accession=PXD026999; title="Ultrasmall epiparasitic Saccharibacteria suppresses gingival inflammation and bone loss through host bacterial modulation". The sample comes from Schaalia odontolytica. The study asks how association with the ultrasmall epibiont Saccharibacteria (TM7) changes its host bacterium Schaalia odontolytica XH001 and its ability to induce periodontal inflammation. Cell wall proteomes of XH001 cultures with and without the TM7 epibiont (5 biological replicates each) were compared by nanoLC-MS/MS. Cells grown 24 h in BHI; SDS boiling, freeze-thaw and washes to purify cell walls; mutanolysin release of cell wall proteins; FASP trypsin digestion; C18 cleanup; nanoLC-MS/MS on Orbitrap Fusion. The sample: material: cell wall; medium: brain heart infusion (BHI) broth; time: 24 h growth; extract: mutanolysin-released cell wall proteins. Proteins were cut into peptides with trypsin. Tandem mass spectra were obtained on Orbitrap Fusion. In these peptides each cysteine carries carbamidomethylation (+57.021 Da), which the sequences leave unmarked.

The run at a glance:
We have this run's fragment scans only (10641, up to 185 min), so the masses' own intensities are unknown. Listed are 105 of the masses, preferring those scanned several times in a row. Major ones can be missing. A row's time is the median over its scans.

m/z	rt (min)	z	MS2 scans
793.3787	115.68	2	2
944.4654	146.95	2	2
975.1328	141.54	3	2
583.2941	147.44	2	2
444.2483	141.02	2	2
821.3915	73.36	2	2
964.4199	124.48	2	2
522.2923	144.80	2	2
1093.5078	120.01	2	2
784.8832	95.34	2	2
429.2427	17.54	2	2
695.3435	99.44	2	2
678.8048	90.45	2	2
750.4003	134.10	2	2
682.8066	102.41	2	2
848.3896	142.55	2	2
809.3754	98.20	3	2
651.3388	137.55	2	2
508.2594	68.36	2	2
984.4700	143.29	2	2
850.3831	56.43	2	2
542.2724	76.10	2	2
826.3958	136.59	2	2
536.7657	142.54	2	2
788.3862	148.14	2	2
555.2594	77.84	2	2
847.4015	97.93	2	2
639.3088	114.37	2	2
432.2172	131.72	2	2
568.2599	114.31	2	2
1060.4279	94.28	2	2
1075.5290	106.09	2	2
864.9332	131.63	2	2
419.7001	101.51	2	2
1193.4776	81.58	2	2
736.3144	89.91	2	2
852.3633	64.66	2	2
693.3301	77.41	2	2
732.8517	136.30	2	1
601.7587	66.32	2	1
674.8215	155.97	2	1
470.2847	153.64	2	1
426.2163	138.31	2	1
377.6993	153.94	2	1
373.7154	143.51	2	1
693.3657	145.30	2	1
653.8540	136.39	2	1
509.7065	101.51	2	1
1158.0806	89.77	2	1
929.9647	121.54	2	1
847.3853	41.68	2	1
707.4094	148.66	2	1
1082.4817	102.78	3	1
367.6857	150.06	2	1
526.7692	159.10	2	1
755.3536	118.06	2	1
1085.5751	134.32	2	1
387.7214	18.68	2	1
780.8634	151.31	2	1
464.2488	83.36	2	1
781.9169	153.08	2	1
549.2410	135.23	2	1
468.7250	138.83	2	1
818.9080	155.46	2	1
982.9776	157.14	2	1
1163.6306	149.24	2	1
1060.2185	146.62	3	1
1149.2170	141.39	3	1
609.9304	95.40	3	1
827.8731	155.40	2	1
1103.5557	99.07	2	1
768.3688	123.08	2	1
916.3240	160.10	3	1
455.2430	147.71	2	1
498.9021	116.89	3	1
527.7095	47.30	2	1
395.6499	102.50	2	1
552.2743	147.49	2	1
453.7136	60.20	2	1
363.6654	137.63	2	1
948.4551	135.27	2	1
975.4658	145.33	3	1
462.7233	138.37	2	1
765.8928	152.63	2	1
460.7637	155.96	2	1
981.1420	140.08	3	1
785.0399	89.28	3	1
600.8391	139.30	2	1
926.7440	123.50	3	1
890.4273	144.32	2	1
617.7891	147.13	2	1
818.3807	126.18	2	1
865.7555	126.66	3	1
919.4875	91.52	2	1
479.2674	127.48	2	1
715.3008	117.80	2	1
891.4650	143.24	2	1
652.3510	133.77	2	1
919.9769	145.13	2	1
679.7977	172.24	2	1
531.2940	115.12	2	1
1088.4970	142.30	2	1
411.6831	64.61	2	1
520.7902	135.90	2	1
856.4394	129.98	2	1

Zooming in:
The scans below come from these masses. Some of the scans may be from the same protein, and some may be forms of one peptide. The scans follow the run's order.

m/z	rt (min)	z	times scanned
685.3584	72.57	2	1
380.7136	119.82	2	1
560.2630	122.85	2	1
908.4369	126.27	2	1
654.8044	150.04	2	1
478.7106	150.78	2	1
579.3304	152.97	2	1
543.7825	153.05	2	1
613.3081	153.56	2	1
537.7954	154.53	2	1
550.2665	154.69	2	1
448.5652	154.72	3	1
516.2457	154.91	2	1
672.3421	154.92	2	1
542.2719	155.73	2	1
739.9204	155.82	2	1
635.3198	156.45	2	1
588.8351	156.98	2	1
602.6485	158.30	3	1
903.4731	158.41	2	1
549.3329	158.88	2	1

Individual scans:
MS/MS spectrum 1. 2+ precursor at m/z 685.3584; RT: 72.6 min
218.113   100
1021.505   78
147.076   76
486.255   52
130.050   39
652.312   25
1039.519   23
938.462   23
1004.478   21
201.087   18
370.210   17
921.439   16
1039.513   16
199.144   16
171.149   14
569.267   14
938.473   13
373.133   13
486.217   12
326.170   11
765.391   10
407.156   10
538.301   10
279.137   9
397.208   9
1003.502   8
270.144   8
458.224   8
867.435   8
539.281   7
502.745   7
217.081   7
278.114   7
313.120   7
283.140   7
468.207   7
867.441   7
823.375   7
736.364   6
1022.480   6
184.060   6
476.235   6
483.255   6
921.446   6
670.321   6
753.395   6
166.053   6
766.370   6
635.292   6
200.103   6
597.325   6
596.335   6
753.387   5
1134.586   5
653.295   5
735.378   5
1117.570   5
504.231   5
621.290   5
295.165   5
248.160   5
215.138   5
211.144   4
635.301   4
Best match: DATPWVLAAVAGAGA
Probability correct: 60%
Fragment assignments:
  147.076 y2
  200.103 y3-H2O
  218.113 y3
  270.144 int ATP
  652.312 b6-H2O
  670.321 b6
  765.391 b7-H2O
  1134.586 b12-H2O

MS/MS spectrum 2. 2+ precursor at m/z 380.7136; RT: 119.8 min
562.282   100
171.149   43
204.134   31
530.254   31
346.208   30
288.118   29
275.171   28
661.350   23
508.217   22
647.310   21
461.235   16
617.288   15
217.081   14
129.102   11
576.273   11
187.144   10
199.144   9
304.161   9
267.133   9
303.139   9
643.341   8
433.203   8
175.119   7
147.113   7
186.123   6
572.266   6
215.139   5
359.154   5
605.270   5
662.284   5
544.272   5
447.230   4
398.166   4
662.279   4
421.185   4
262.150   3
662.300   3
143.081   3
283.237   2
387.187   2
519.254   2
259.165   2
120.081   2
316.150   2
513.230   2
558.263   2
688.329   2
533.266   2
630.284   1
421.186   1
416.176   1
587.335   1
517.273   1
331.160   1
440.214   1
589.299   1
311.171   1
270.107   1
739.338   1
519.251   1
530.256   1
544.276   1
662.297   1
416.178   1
Best match: VVTDAAGK
Probability correct: 99%
Fragment assignments:
  129.102 y1-H2O
  143.081 int AA
  147.113 y1
  171.149 a2
  186.123 y2-H2O
  199.144 b2
  204.134 y2
  217.081 int TD
  270.107 int TDA-H2O
  275.171 y3
  288.118 int TDA
  316.150 int VTD
  346.208 y4
  359.154 int TDAA
  387.187 int VTDA
  461.235 y5
  544.272 y6-H2O
  562.282 y6
  643.341 y7-H2O
  661.350 y7

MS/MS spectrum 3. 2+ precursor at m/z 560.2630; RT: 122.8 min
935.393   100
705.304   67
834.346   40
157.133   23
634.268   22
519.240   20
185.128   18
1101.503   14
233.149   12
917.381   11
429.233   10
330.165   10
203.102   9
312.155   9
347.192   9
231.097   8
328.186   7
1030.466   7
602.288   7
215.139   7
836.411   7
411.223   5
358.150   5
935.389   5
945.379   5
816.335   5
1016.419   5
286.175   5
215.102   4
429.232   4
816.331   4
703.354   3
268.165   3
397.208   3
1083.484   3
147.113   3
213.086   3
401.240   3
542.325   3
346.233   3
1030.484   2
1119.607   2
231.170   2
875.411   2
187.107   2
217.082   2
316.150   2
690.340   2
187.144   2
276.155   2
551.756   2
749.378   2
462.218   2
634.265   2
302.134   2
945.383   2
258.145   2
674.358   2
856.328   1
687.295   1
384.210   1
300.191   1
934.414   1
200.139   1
Best match: ALTEADGDAEK
Probability correct: 99%
Fragment assignments:
  147.113 y1
  157.133 a2
  185.128 b2
  187.144 int LT-CO
  203.102 int TE-CO
  213.086 int TE-H2O
  215.139 int LT
  231.097 int TE
  258.145 y2-H2O
  268.165 b3-H2O
  276.155 y2
  286.175 b3
  302.134 int TEA
  330.165 y3-NH3
  347.192 y3
  397.208 b4-H2O
  462.218 y4
  519.240 y5
  634.268 y6
  687.295 y7-H2O
  705.304 y7
  816.335 y8-H2O
  834.346 y8
  917.381 y9-H2O
  935.393 y9
  1030.466 y10-H2O

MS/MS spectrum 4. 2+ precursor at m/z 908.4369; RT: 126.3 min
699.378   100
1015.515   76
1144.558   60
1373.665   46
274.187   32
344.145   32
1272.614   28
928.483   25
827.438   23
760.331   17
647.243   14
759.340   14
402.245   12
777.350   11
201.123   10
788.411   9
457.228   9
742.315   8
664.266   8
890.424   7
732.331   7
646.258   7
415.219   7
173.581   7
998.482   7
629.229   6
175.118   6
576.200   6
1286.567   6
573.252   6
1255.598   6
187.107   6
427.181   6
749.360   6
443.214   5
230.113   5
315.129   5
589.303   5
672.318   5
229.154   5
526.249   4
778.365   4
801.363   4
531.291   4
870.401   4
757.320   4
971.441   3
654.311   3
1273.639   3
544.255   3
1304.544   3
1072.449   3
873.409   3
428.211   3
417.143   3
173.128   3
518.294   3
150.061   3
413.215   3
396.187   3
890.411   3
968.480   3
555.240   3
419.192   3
Best match: VEDVTQESTQPAEGGLR
Probability correct: 99%
Fragment assignments:
  175.118 y1
  201.123 a2
  230.113 int TQ
  315.129 int AEGG
  344.145 b3
  402.245 y4
  415.219 a4
  443.214 b4
  526.249 b5-H2O
  531.291 y5
  544.255 b5
  654.311 b6-H2O
  672.318 b6
  699.378 y7
  801.363 b7
  827.438 y8
  928.483 y9
  971.441 b9-H2O
  998.482 y10-NH3
  1015.515 y10
  1144.558 y11
  1255.598 y12-NH3
  1272.614 y12
  1373.665 y13

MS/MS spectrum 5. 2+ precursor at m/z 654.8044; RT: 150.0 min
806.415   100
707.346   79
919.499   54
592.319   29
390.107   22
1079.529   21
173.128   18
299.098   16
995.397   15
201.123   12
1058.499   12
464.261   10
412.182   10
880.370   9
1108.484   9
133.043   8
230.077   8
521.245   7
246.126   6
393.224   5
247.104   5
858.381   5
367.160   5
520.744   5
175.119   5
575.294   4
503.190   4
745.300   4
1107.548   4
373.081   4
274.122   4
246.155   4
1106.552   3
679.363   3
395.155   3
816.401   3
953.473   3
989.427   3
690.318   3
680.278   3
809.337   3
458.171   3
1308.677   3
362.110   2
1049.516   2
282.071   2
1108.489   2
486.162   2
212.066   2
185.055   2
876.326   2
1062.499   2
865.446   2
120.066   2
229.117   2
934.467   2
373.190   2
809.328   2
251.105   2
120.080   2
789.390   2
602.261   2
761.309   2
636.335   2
Best match: DNCLVDQAFAR
Probability correct: 99%
Fragment assignments:
  120.080 F immonium
  133.043 C(cam) immonium
  175.119 y1
  212.066 b2-H2O
  230.077 b2
  246.126 int CL-CO
  246.155 y2
  274.122 int CL
  362.110 a3
  373.081 b3-NH3
  373.190 int CLV
  390.107 b3
  393.224 y3
  464.261 y4
  486.162 b4-NH3
  503.190 b4
  575.294 y5-NH3
  592.319 y5
  602.261 b5
  690.318 y6-NH3
  707.346 y6
  789.390 y7-NH3
  806.415 y7
  919.499 y8
  1062.499 y9-NH3
  1079.529 y9

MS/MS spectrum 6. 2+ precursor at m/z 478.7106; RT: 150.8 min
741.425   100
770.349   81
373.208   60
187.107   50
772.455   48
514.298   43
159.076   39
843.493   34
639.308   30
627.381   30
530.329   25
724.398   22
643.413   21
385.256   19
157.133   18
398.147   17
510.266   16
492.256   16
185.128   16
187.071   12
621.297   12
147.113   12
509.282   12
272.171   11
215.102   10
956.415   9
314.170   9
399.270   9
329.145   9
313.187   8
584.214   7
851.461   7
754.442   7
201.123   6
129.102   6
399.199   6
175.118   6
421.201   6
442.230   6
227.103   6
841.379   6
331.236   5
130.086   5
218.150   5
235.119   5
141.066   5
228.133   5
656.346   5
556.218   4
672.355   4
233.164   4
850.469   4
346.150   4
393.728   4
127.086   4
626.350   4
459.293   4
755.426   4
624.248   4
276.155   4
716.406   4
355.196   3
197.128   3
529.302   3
Best match: DAMEHPEK
Probability correct: 99%
Fragment assignments:
  129.102 y1-H2O
  130.086 y1-NH3
  147.113 y1
  159.076 a2
  187.071 b2
  276.155 y2
  355.196 y3-H2O
  373.208 y3
  398.147 int MEH
  421.201 y7++
  492.256 y4-H2O
  510.266 y4
  556.218 a5
  584.214 b5
  621.297 y5-H2O
  639.308 y5
  770.349 y6
  841.379 y7
  956.415 prec

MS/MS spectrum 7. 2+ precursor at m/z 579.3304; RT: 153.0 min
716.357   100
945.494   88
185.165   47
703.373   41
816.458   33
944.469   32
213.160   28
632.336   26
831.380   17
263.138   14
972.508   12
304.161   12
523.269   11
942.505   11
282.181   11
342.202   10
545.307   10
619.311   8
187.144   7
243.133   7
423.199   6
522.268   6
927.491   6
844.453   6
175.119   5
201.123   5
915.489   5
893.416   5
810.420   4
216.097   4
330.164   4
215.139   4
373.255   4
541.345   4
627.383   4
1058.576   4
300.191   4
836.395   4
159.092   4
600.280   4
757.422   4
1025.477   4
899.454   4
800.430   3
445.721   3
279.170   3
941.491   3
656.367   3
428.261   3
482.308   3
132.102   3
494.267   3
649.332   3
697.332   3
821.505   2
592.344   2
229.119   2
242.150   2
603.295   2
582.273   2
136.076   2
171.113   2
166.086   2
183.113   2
Best match: VIELASGDVVR
Probability correct: 99%
Fragment assignments:
  175.119 y1
  185.165 a2
  213.160 b2
  215.139 int IE-CO
  216.097 int ASG
  243.133 int IE
  342.202 b3
  373.255 y3
  545.307 y5
  632.336 y6
  703.373 y7
  816.458 y8
  927.491 y9-H2O
  945.494 y9
  1058.576 y10

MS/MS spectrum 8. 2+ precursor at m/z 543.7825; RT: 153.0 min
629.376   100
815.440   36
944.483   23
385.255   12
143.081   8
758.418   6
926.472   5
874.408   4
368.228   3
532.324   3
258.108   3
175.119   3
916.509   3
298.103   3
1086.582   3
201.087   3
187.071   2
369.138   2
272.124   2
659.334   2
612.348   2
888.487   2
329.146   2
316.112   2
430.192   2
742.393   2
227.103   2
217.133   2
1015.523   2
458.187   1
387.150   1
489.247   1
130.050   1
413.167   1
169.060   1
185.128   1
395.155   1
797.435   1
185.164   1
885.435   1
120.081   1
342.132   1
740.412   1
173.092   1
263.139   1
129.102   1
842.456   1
Best match: AAEGEPFPIR
Probability correct: 99%
Fragment assignments:
  120.081 F immonium
  143.081 b2
  169.060 int EG-H2O
  173.092 int AE-CO
  175.119 y1
  187.071 int EG
  201.087 int AE
  227.103 int EP
  258.108 int AEG
  272.124 b3
  298.103 int EGE-H2O
  316.112 int EGE
  329.146 b4
  368.228 y3-NH3
  385.255 y3
  387.150 int AEGE
  413.167 int EGEP
  430.192 a5
  458.187 b5
  532.324 y4
  612.348 y5-NH3
  629.376 y5
  740.412 y6-H2O
  758.418 y6
  797.435 y7-H2O
  815.440 y7
  926.472 y8-H2O
  944.483 y8
  1015.523 y9

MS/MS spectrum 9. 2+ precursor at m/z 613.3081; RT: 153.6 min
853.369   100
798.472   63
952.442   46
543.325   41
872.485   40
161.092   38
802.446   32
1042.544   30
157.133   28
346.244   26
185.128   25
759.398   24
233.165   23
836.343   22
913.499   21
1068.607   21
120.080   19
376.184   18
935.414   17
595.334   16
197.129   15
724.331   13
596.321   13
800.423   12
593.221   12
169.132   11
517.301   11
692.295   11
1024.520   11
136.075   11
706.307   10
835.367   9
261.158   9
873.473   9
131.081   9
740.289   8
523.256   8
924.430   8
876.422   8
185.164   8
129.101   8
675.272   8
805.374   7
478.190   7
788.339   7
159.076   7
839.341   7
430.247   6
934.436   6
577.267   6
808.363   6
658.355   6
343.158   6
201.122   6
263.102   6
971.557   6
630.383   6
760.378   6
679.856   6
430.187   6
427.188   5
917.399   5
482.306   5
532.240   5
Best match: FIDFSNEVLAA
Probability correct: 99%
Fragment assignments:
  120.080 F immonium
  161.092 y2
  233.165 a2
  261.158 b2
  376.184 b3
  478.190 int FSNE
  523.256 b4
  706.307 b6-H2O
  724.331 b6
  835.367 b7-H2O
  836.343 b7-NH3
  853.369 b7
  934.436 b8-H2O
  935.414 b8-NH3
  952.442 b8

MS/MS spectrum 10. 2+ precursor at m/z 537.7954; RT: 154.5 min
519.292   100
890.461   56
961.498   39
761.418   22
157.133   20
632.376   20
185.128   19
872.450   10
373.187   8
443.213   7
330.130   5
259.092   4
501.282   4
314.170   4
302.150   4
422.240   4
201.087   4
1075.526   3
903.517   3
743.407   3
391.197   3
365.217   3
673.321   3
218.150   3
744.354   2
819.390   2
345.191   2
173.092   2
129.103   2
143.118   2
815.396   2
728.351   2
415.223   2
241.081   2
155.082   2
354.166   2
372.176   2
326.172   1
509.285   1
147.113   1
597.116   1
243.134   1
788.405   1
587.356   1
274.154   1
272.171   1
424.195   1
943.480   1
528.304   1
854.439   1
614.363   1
Best match: LAEEIPGFAK
Probability correct: 99%
Fragment assignments:
  129.103 y1-H2O
  147.113 y1
  155.082 int PG
  157.133 a2
  173.092 int AE-CO
  185.128 b2
  201.087 int AE
  218.150 y2
  241.081 int EE-H2O
  243.134 int EI
  259.092 int EE
  302.150 int PGF
  314.170 b3
  330.130 int AEE
  354.166 int EEI-H2O
  365.217 y3
  372.176 int EEI
  373.187 int PGFA
  422.240 y4
  443.213 b4
  519.292 y5
  632.376 y6
  743.407 y7-H2O
  761.418 y7
  872.450 y8-H2O
  890.461 y8
  943.480 y9-H2O
  961.498 y9

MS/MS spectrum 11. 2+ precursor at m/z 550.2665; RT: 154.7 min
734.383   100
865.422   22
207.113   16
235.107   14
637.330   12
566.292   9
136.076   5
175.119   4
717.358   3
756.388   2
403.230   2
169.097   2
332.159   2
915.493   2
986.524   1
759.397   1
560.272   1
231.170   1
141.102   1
Best match: AYMPAYLDR
Probability correct: 99%
Fragment assignments:
  136.076 Y immonium
  141.102 int PA-CO
  169.097 int PA
  175.119 y1
  207.113 a2
  235.107 b2
  332.159 int PAY
  403.230 y3
  560.272 int PAYLD
  566.292 y4
  637.330 y5
  717.358 y6-NH3
  734.383 y6
  865.422 y7

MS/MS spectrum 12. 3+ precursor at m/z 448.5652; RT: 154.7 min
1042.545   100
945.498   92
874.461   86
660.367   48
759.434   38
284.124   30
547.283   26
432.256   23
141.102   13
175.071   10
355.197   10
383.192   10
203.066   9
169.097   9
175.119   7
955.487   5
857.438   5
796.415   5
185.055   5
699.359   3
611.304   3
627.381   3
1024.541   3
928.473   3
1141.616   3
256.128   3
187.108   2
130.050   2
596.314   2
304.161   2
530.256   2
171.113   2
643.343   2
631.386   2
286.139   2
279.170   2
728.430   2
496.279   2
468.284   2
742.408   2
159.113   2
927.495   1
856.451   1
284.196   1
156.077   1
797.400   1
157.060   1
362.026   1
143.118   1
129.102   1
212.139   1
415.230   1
Best match: DSVPADVLDKER
Probability correct: 99%
Fragment assignments:
  141.102 int PA-CO
  159.113 int SV-CO
  169.097 int PA
  175.071 a2
  175.119 y1
  185.055 b2-H2O
  187.108 int SV
  203.066 b2
  284.124 b3-H2O
  286.139 int ADV
  304.161 y2
  355.197 int SVPA
  383.192 int VPAD
  415.230 y3-NH3
  432.256 y3
  496.279 int PADVL
  530.256 y4-NH3
  547.283 y4
  611.304 int PADVLD
  643.343 y5-NH3
  660.367 y5
  742.408 y6-NH3
  759.434 y6
  797.400 b8
  856.451 y7-H2O
  857.438 y7-NH3
  874.461 y7
  927.495 y8-H2O
  928.473 y8-NH3
  945.498 y8
  1024.541 y9-H2O
  1042.545 y9
  1141.616 y10

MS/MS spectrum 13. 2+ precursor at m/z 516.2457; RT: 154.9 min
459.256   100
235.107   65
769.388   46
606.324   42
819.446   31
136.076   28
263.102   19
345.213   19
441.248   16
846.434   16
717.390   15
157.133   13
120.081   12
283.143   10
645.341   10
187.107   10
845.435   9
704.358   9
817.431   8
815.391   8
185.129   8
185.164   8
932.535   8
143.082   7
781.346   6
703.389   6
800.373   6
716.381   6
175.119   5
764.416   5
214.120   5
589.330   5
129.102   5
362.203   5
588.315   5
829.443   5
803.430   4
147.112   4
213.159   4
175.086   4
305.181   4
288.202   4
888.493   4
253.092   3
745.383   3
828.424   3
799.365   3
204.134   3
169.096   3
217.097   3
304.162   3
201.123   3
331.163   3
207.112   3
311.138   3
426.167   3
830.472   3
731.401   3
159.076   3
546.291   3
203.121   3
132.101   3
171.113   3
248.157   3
Best match: DFYFPGTGK
Probability correct: 99%
Fragment assignments:
  120.081 F immonium
  129.102 y1-H2O
  136.076 Y immonium
  147.112 y1
  159.076 int GT
  187.107 y2-NH3
  204.134 y2
  235.107 a2
  263.102 b2
  283.143 int FY-CO
  305.181 y3
  311.138 int FY
  362.203 y4
  426.167 b3
  441.248 y5-H2O
  459.256 y5
  588.315 y6-H2O
  606.324 y6
  769.388 y7

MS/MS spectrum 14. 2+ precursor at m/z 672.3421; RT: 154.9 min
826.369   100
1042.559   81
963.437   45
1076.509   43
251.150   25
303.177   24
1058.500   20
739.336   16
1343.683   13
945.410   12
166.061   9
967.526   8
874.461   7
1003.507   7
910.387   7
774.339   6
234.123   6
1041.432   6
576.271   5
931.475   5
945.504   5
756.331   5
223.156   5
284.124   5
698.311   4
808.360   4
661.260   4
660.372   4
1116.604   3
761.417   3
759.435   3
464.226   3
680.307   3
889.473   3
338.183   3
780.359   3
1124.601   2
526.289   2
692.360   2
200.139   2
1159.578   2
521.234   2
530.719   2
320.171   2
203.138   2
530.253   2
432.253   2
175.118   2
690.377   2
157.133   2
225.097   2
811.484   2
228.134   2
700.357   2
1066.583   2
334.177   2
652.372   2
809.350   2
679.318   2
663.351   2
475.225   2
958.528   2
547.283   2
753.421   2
The same neutral mass as scan 12, in a different charge state and at about the same time. The peaks in common include scan 12's y1, y3, y4, y5, y6, y7, y8 and y9.
Best match: DSVPADVLDKER
Probability correct: 99%
Fragment assignments:
  175.118 y1
  284.124 b3-H2O
  432.253 y3
  530.253 y4-NH3
  547.283 y4
  660.372 y5
  663.351 prec-H2O++
  759.435 y6
  874.461 y7
  945.504 y8
  1042.559 y9
  1124.601 y10-NH3
  1343.683 prec

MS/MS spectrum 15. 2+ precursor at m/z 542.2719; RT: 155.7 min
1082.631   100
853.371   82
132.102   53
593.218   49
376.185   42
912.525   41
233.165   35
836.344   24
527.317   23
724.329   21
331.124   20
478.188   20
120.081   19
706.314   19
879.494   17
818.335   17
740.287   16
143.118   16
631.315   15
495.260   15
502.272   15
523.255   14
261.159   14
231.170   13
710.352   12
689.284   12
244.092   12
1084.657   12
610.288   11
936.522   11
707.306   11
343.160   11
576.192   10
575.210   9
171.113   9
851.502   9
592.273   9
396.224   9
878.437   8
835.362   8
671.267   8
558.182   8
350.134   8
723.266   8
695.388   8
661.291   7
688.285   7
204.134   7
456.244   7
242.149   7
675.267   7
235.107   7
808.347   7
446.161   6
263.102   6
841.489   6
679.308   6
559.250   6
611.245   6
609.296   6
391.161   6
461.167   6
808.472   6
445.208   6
Compared with scan 9, the neutral mass is about 142.07 Da lighter. Shared peaks include that scan's b2, b3, b4, b6 and b7.
Best match: FIDFSNEVL
Probability correct: 99%
Fragment assignments:
  120.081 F immonium
  132.102 y1
  231.170 y2
  233.165 a2
  261.159 b2
  331.124 int SNE
  343.160 int NEV
  350.134 int DFS
  376.185 b3
  456.244 y4-H2O
  495.260 a4
  523.255 b4
  592.273 b5-H2O
  610.288 b5
  706.314 b6-H2O
  707.306 b6-NH3
  724.329 b6
  835.362 b7-H2O
  836.344 b7-NH3
  853.371 b7

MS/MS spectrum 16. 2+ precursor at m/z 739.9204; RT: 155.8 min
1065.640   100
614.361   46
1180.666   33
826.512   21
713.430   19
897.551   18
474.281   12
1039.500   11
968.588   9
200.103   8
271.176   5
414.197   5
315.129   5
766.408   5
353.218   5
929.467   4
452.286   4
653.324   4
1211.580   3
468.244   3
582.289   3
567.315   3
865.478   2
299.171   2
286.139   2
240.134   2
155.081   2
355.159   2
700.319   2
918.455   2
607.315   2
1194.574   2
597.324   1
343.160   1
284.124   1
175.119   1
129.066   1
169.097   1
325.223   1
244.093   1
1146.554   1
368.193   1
Best match: AGAVDPAALVPGTAIR
Probability correct: 99%
Fragment assignments:
  129.066 b2
  155.081 int PG
  169.097 int PA
  175.119 y1
  200.103 b3
  240.134 int PAA
  271.176 y2-NH3
  284.124 int DPA
  286.139 int AVD
  299.171 b4
  343.160 int GAVD
  353.218 int PAAL
  355.159 int DPAA
  414.197 b5
  452.286 int PAALV
  582.289 b7
  614.361 y6
  653.324 b8
  713.430 y7
  766.408 b9
  826.512 y8
  865.478 b10
  897.551 y9
  968.588 y10
  1065.640 y11
  1180.666 y12

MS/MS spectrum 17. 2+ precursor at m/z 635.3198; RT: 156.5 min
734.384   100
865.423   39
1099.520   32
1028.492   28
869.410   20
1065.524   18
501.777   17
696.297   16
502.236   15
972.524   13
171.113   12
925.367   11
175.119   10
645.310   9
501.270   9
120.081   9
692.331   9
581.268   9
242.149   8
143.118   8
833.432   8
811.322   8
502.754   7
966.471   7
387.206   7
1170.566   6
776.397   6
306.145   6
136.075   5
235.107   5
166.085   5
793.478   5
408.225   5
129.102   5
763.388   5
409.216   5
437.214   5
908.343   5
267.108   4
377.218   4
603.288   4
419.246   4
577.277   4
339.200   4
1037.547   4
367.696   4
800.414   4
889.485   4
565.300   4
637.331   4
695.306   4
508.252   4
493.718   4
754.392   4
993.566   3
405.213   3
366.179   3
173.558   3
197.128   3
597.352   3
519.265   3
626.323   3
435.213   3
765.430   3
Relative to scan 11, this peptide measures about 170.11 Da heavier. The peaks in common include that scan's y1, y5, y6 and y7. Shifted by that mass: that scan's b2 to 405.213 (b4 here).
Best match: VAAYMPAYLDR
Probability correct: 99%
Fragment assignments:
  136.075 Y immonium
  143.118 a2
  171.113 b2
  175.119 y1
  235.107 int AY
  242.149 b3
  306.145 int AAY
  367.696 y6++
  377.218 a4
  387.206 b4-H2O
  405.213 b4
  577.277 y10-NH3++
  637.331 y5
  734.384 y6
  865.423 y7
  1028.492 y8
  1099.520 y9
  1170.566 y10

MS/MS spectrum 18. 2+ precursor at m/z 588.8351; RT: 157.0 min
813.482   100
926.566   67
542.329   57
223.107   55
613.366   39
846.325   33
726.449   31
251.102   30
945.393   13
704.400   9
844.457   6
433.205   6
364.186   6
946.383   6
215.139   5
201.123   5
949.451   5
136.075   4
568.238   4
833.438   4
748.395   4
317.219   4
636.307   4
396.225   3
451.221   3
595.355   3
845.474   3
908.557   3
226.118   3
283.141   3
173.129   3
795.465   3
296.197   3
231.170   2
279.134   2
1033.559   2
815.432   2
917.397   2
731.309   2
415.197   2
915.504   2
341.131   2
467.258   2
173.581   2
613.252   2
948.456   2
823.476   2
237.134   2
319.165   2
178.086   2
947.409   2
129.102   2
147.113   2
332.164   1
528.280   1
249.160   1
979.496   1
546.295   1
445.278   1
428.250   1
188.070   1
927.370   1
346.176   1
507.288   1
Best match: SYLSLAPQGLK
Probability correct: 99%
Fragment assignments:
  129.102 y1-H2O
  136.075 Y immonium
  147.113 y1
  173.129 int LS-CO
  201.123 int LS
  223.107 a2
  226.118 int PQ
  251.102 b2
  283.141 int PQG
  317.219 y3
  346.176 b3-H2O
  364.186 b3
  396.225 int PQGL
  428.250 y4-NH3
  433.205 b4-H2O
  445.278 y4
  451.221 b4
  542.329 y5
  546.295 b5-H2O
  613.366 y6
  726.449 y7
  795.465 y8-H2O
  813.482 y8
  908.557 y9-H2O
  926.566 y9

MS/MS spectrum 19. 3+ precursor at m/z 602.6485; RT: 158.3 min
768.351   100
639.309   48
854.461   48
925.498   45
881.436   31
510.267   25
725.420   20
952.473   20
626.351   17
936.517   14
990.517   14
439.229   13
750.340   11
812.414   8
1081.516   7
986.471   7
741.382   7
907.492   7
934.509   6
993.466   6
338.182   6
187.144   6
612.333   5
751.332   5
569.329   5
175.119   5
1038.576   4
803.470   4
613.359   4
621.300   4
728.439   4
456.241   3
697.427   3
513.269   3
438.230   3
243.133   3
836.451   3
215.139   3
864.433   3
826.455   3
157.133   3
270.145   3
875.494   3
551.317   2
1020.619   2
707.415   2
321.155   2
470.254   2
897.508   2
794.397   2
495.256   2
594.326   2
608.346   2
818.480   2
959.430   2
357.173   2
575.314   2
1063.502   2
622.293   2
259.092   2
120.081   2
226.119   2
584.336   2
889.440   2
Best match: IPATSVGVEAIEEATYR
Probability correct: 99%
Fragment assignments:
  175.119 y1
  215.139 int IE-CO
  243.133 int IE
  259.092 int EE
  270.145 int PAT
  321.155 y2-NH3
  338.182 y2
  439.229 y3
  456.241 int PATSV
  510.267 y4
  513.269 int PATSVG
  551.317 b6-H2O
  569.329 b6
  621.300 y5-H2O
  626.351 b7
  639.309 y5
  697.427 a8
  707.415 b8-H2O
  725.420 b8
  750.340 y6-H2O
  751.332 y6-NH3
  768.351 y6
  836.451 b9-H2O
  854.461 b9
  881.436 y7
  897.508 a10
  907.492 b10-H2O
  925.498 b10
  952.473 y8
  1038.576 b11
  1063.502 y9-H2O
  1081.516 y9

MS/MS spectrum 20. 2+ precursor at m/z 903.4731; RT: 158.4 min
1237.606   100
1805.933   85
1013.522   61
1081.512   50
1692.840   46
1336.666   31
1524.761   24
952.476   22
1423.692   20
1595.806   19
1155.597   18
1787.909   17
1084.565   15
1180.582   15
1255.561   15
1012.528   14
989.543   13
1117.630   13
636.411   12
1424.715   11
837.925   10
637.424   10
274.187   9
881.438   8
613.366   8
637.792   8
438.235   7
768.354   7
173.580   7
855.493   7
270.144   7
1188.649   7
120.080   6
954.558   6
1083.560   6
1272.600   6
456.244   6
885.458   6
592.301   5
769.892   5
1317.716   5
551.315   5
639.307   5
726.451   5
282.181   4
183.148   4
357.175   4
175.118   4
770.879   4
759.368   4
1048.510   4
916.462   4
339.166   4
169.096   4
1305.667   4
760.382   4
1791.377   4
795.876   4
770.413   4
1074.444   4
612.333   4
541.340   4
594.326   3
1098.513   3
Same neutral mass as scan 19, in a different charge state and at about the same time. Recurring here: that scan's y1, y5, y6, y7, y8 and y9.
Best match: IPATSVGVEAIEEATYR
Probability correct: 90%
Fragment assignments:
  169.096 int PA
  175.118 y1
  183.148 a2
  270.144 int PAT
  282.181 b3
  357.175 int PATS
  456.244 int PATSV
  551.315 b6-H2O
  639.307 y5
  768.354 y6
  837.925 y16-H2O++
  881.438 y7
  952.476 y8
  1081.512 y9
  1180.582 y10
  1237.606 y11
  1336.666 y12
  1423.692 y13
  1524.761 y14
  1595.806 y15
  1692.840 y16
  1805.933 prec

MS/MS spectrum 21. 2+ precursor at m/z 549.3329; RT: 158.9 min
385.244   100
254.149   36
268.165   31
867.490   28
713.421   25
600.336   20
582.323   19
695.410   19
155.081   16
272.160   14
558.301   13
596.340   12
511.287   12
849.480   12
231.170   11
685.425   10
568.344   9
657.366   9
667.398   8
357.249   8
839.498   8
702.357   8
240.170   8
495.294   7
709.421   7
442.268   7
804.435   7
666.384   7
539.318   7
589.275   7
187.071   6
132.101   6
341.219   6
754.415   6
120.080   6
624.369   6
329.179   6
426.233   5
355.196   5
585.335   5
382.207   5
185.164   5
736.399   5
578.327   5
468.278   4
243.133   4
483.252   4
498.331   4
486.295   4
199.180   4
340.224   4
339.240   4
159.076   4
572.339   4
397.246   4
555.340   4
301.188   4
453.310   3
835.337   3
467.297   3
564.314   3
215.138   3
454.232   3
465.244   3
Best match: ASLITGGLPGLV
Probability correct: 99%
Fragment assignments:
  155.081 int PG
  159.076 b2
  215.138 int IT
  231.170 y2
  254.149 b3-H2O
  268.165 int GLP
  272.160 b3
  329.179 int ITGG
  357.249 a4
  385.244 b4
  468.278 b5-H2O
  486.295 b5
  498.331 y5
  555.340 y6
  572.339 a7
  582.323 b7-H2O
  600.336 b7
  685.425 a8
  695.410 b8-H2O
  713.421 b8
  839.498 a10
  849.480 b10-H2O
  867.490 b10

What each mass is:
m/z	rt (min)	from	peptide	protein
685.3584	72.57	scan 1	DATPWVLAAVAGAGA (uncertain)	Diacylglycerol kinase (A0A2I1HZX8), if the peptide is right
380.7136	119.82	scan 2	VVTDAAGK	tsf
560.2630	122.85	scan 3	ALTEADGDAEK	tsf
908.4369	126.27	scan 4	VEDVTQESTQPAEGGLR	Diacylglycerol kinase (A0A2I1HZX8)
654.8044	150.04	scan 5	DNCLVDQAFAR	tsf
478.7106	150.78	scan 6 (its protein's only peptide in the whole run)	DAMEHPEK	Autonomous glycyl radical cofactor GrcA (A0A0V8RT13) (rests on one peptide)
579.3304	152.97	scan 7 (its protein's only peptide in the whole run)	VIELASGDVVR	ftsE (rests on one peptide)
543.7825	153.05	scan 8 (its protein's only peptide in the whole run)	AAEGEPFPIR	glgE (rests on one peptide)
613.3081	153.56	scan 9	FIDFSNEVLAA	tsf
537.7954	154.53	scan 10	LAEEIPGFAK	pip
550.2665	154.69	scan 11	AYMPAYLDR	tsf
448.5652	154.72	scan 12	DSVPADVLDKER	tsf
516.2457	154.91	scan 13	DFYFPGTGK	Uracil-DNA glycosylase (A0A2I1I168)
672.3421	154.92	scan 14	DSVPADVLDKER	tsf
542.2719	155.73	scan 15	FIDFSNEVL	tsf
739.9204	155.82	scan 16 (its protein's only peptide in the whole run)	AGAVDPAALVPGTAIR	Molybdopterin molybdenumtransferase (A0A0V8RYH6) (rests on one peptide)
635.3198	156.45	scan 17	VAAYMPAYLDR	tsf
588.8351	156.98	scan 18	SYLSLAPQGLK	pip
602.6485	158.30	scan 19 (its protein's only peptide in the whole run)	IPATSVGVEAIEEATYR	Transaldolase (A0A857AC01) (rests on one peptide)
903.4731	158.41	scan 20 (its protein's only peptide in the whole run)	IPATSVGVEAIEEATYR	Transaldolase (A0A857AC01) (rests on one peptide)
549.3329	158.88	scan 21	ASLITGGLPGLV	pip

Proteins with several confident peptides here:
- Scans 2, 3, 5, 9, 11, 12, 14, 15 and 17: 8 peptides of Elongation factor Ts (tsf, A0A0V8RT29). These scans cover residues 26-36, 89-99, 168-175, 185-207 and 238-248 of its 275 residues.
- Scans 10, 18 and 21: 3 peptides of Proline iminopeptidase (pip, A0A6N2S325). These scans cover residues 155-177 and 311-320 of its 436 residues.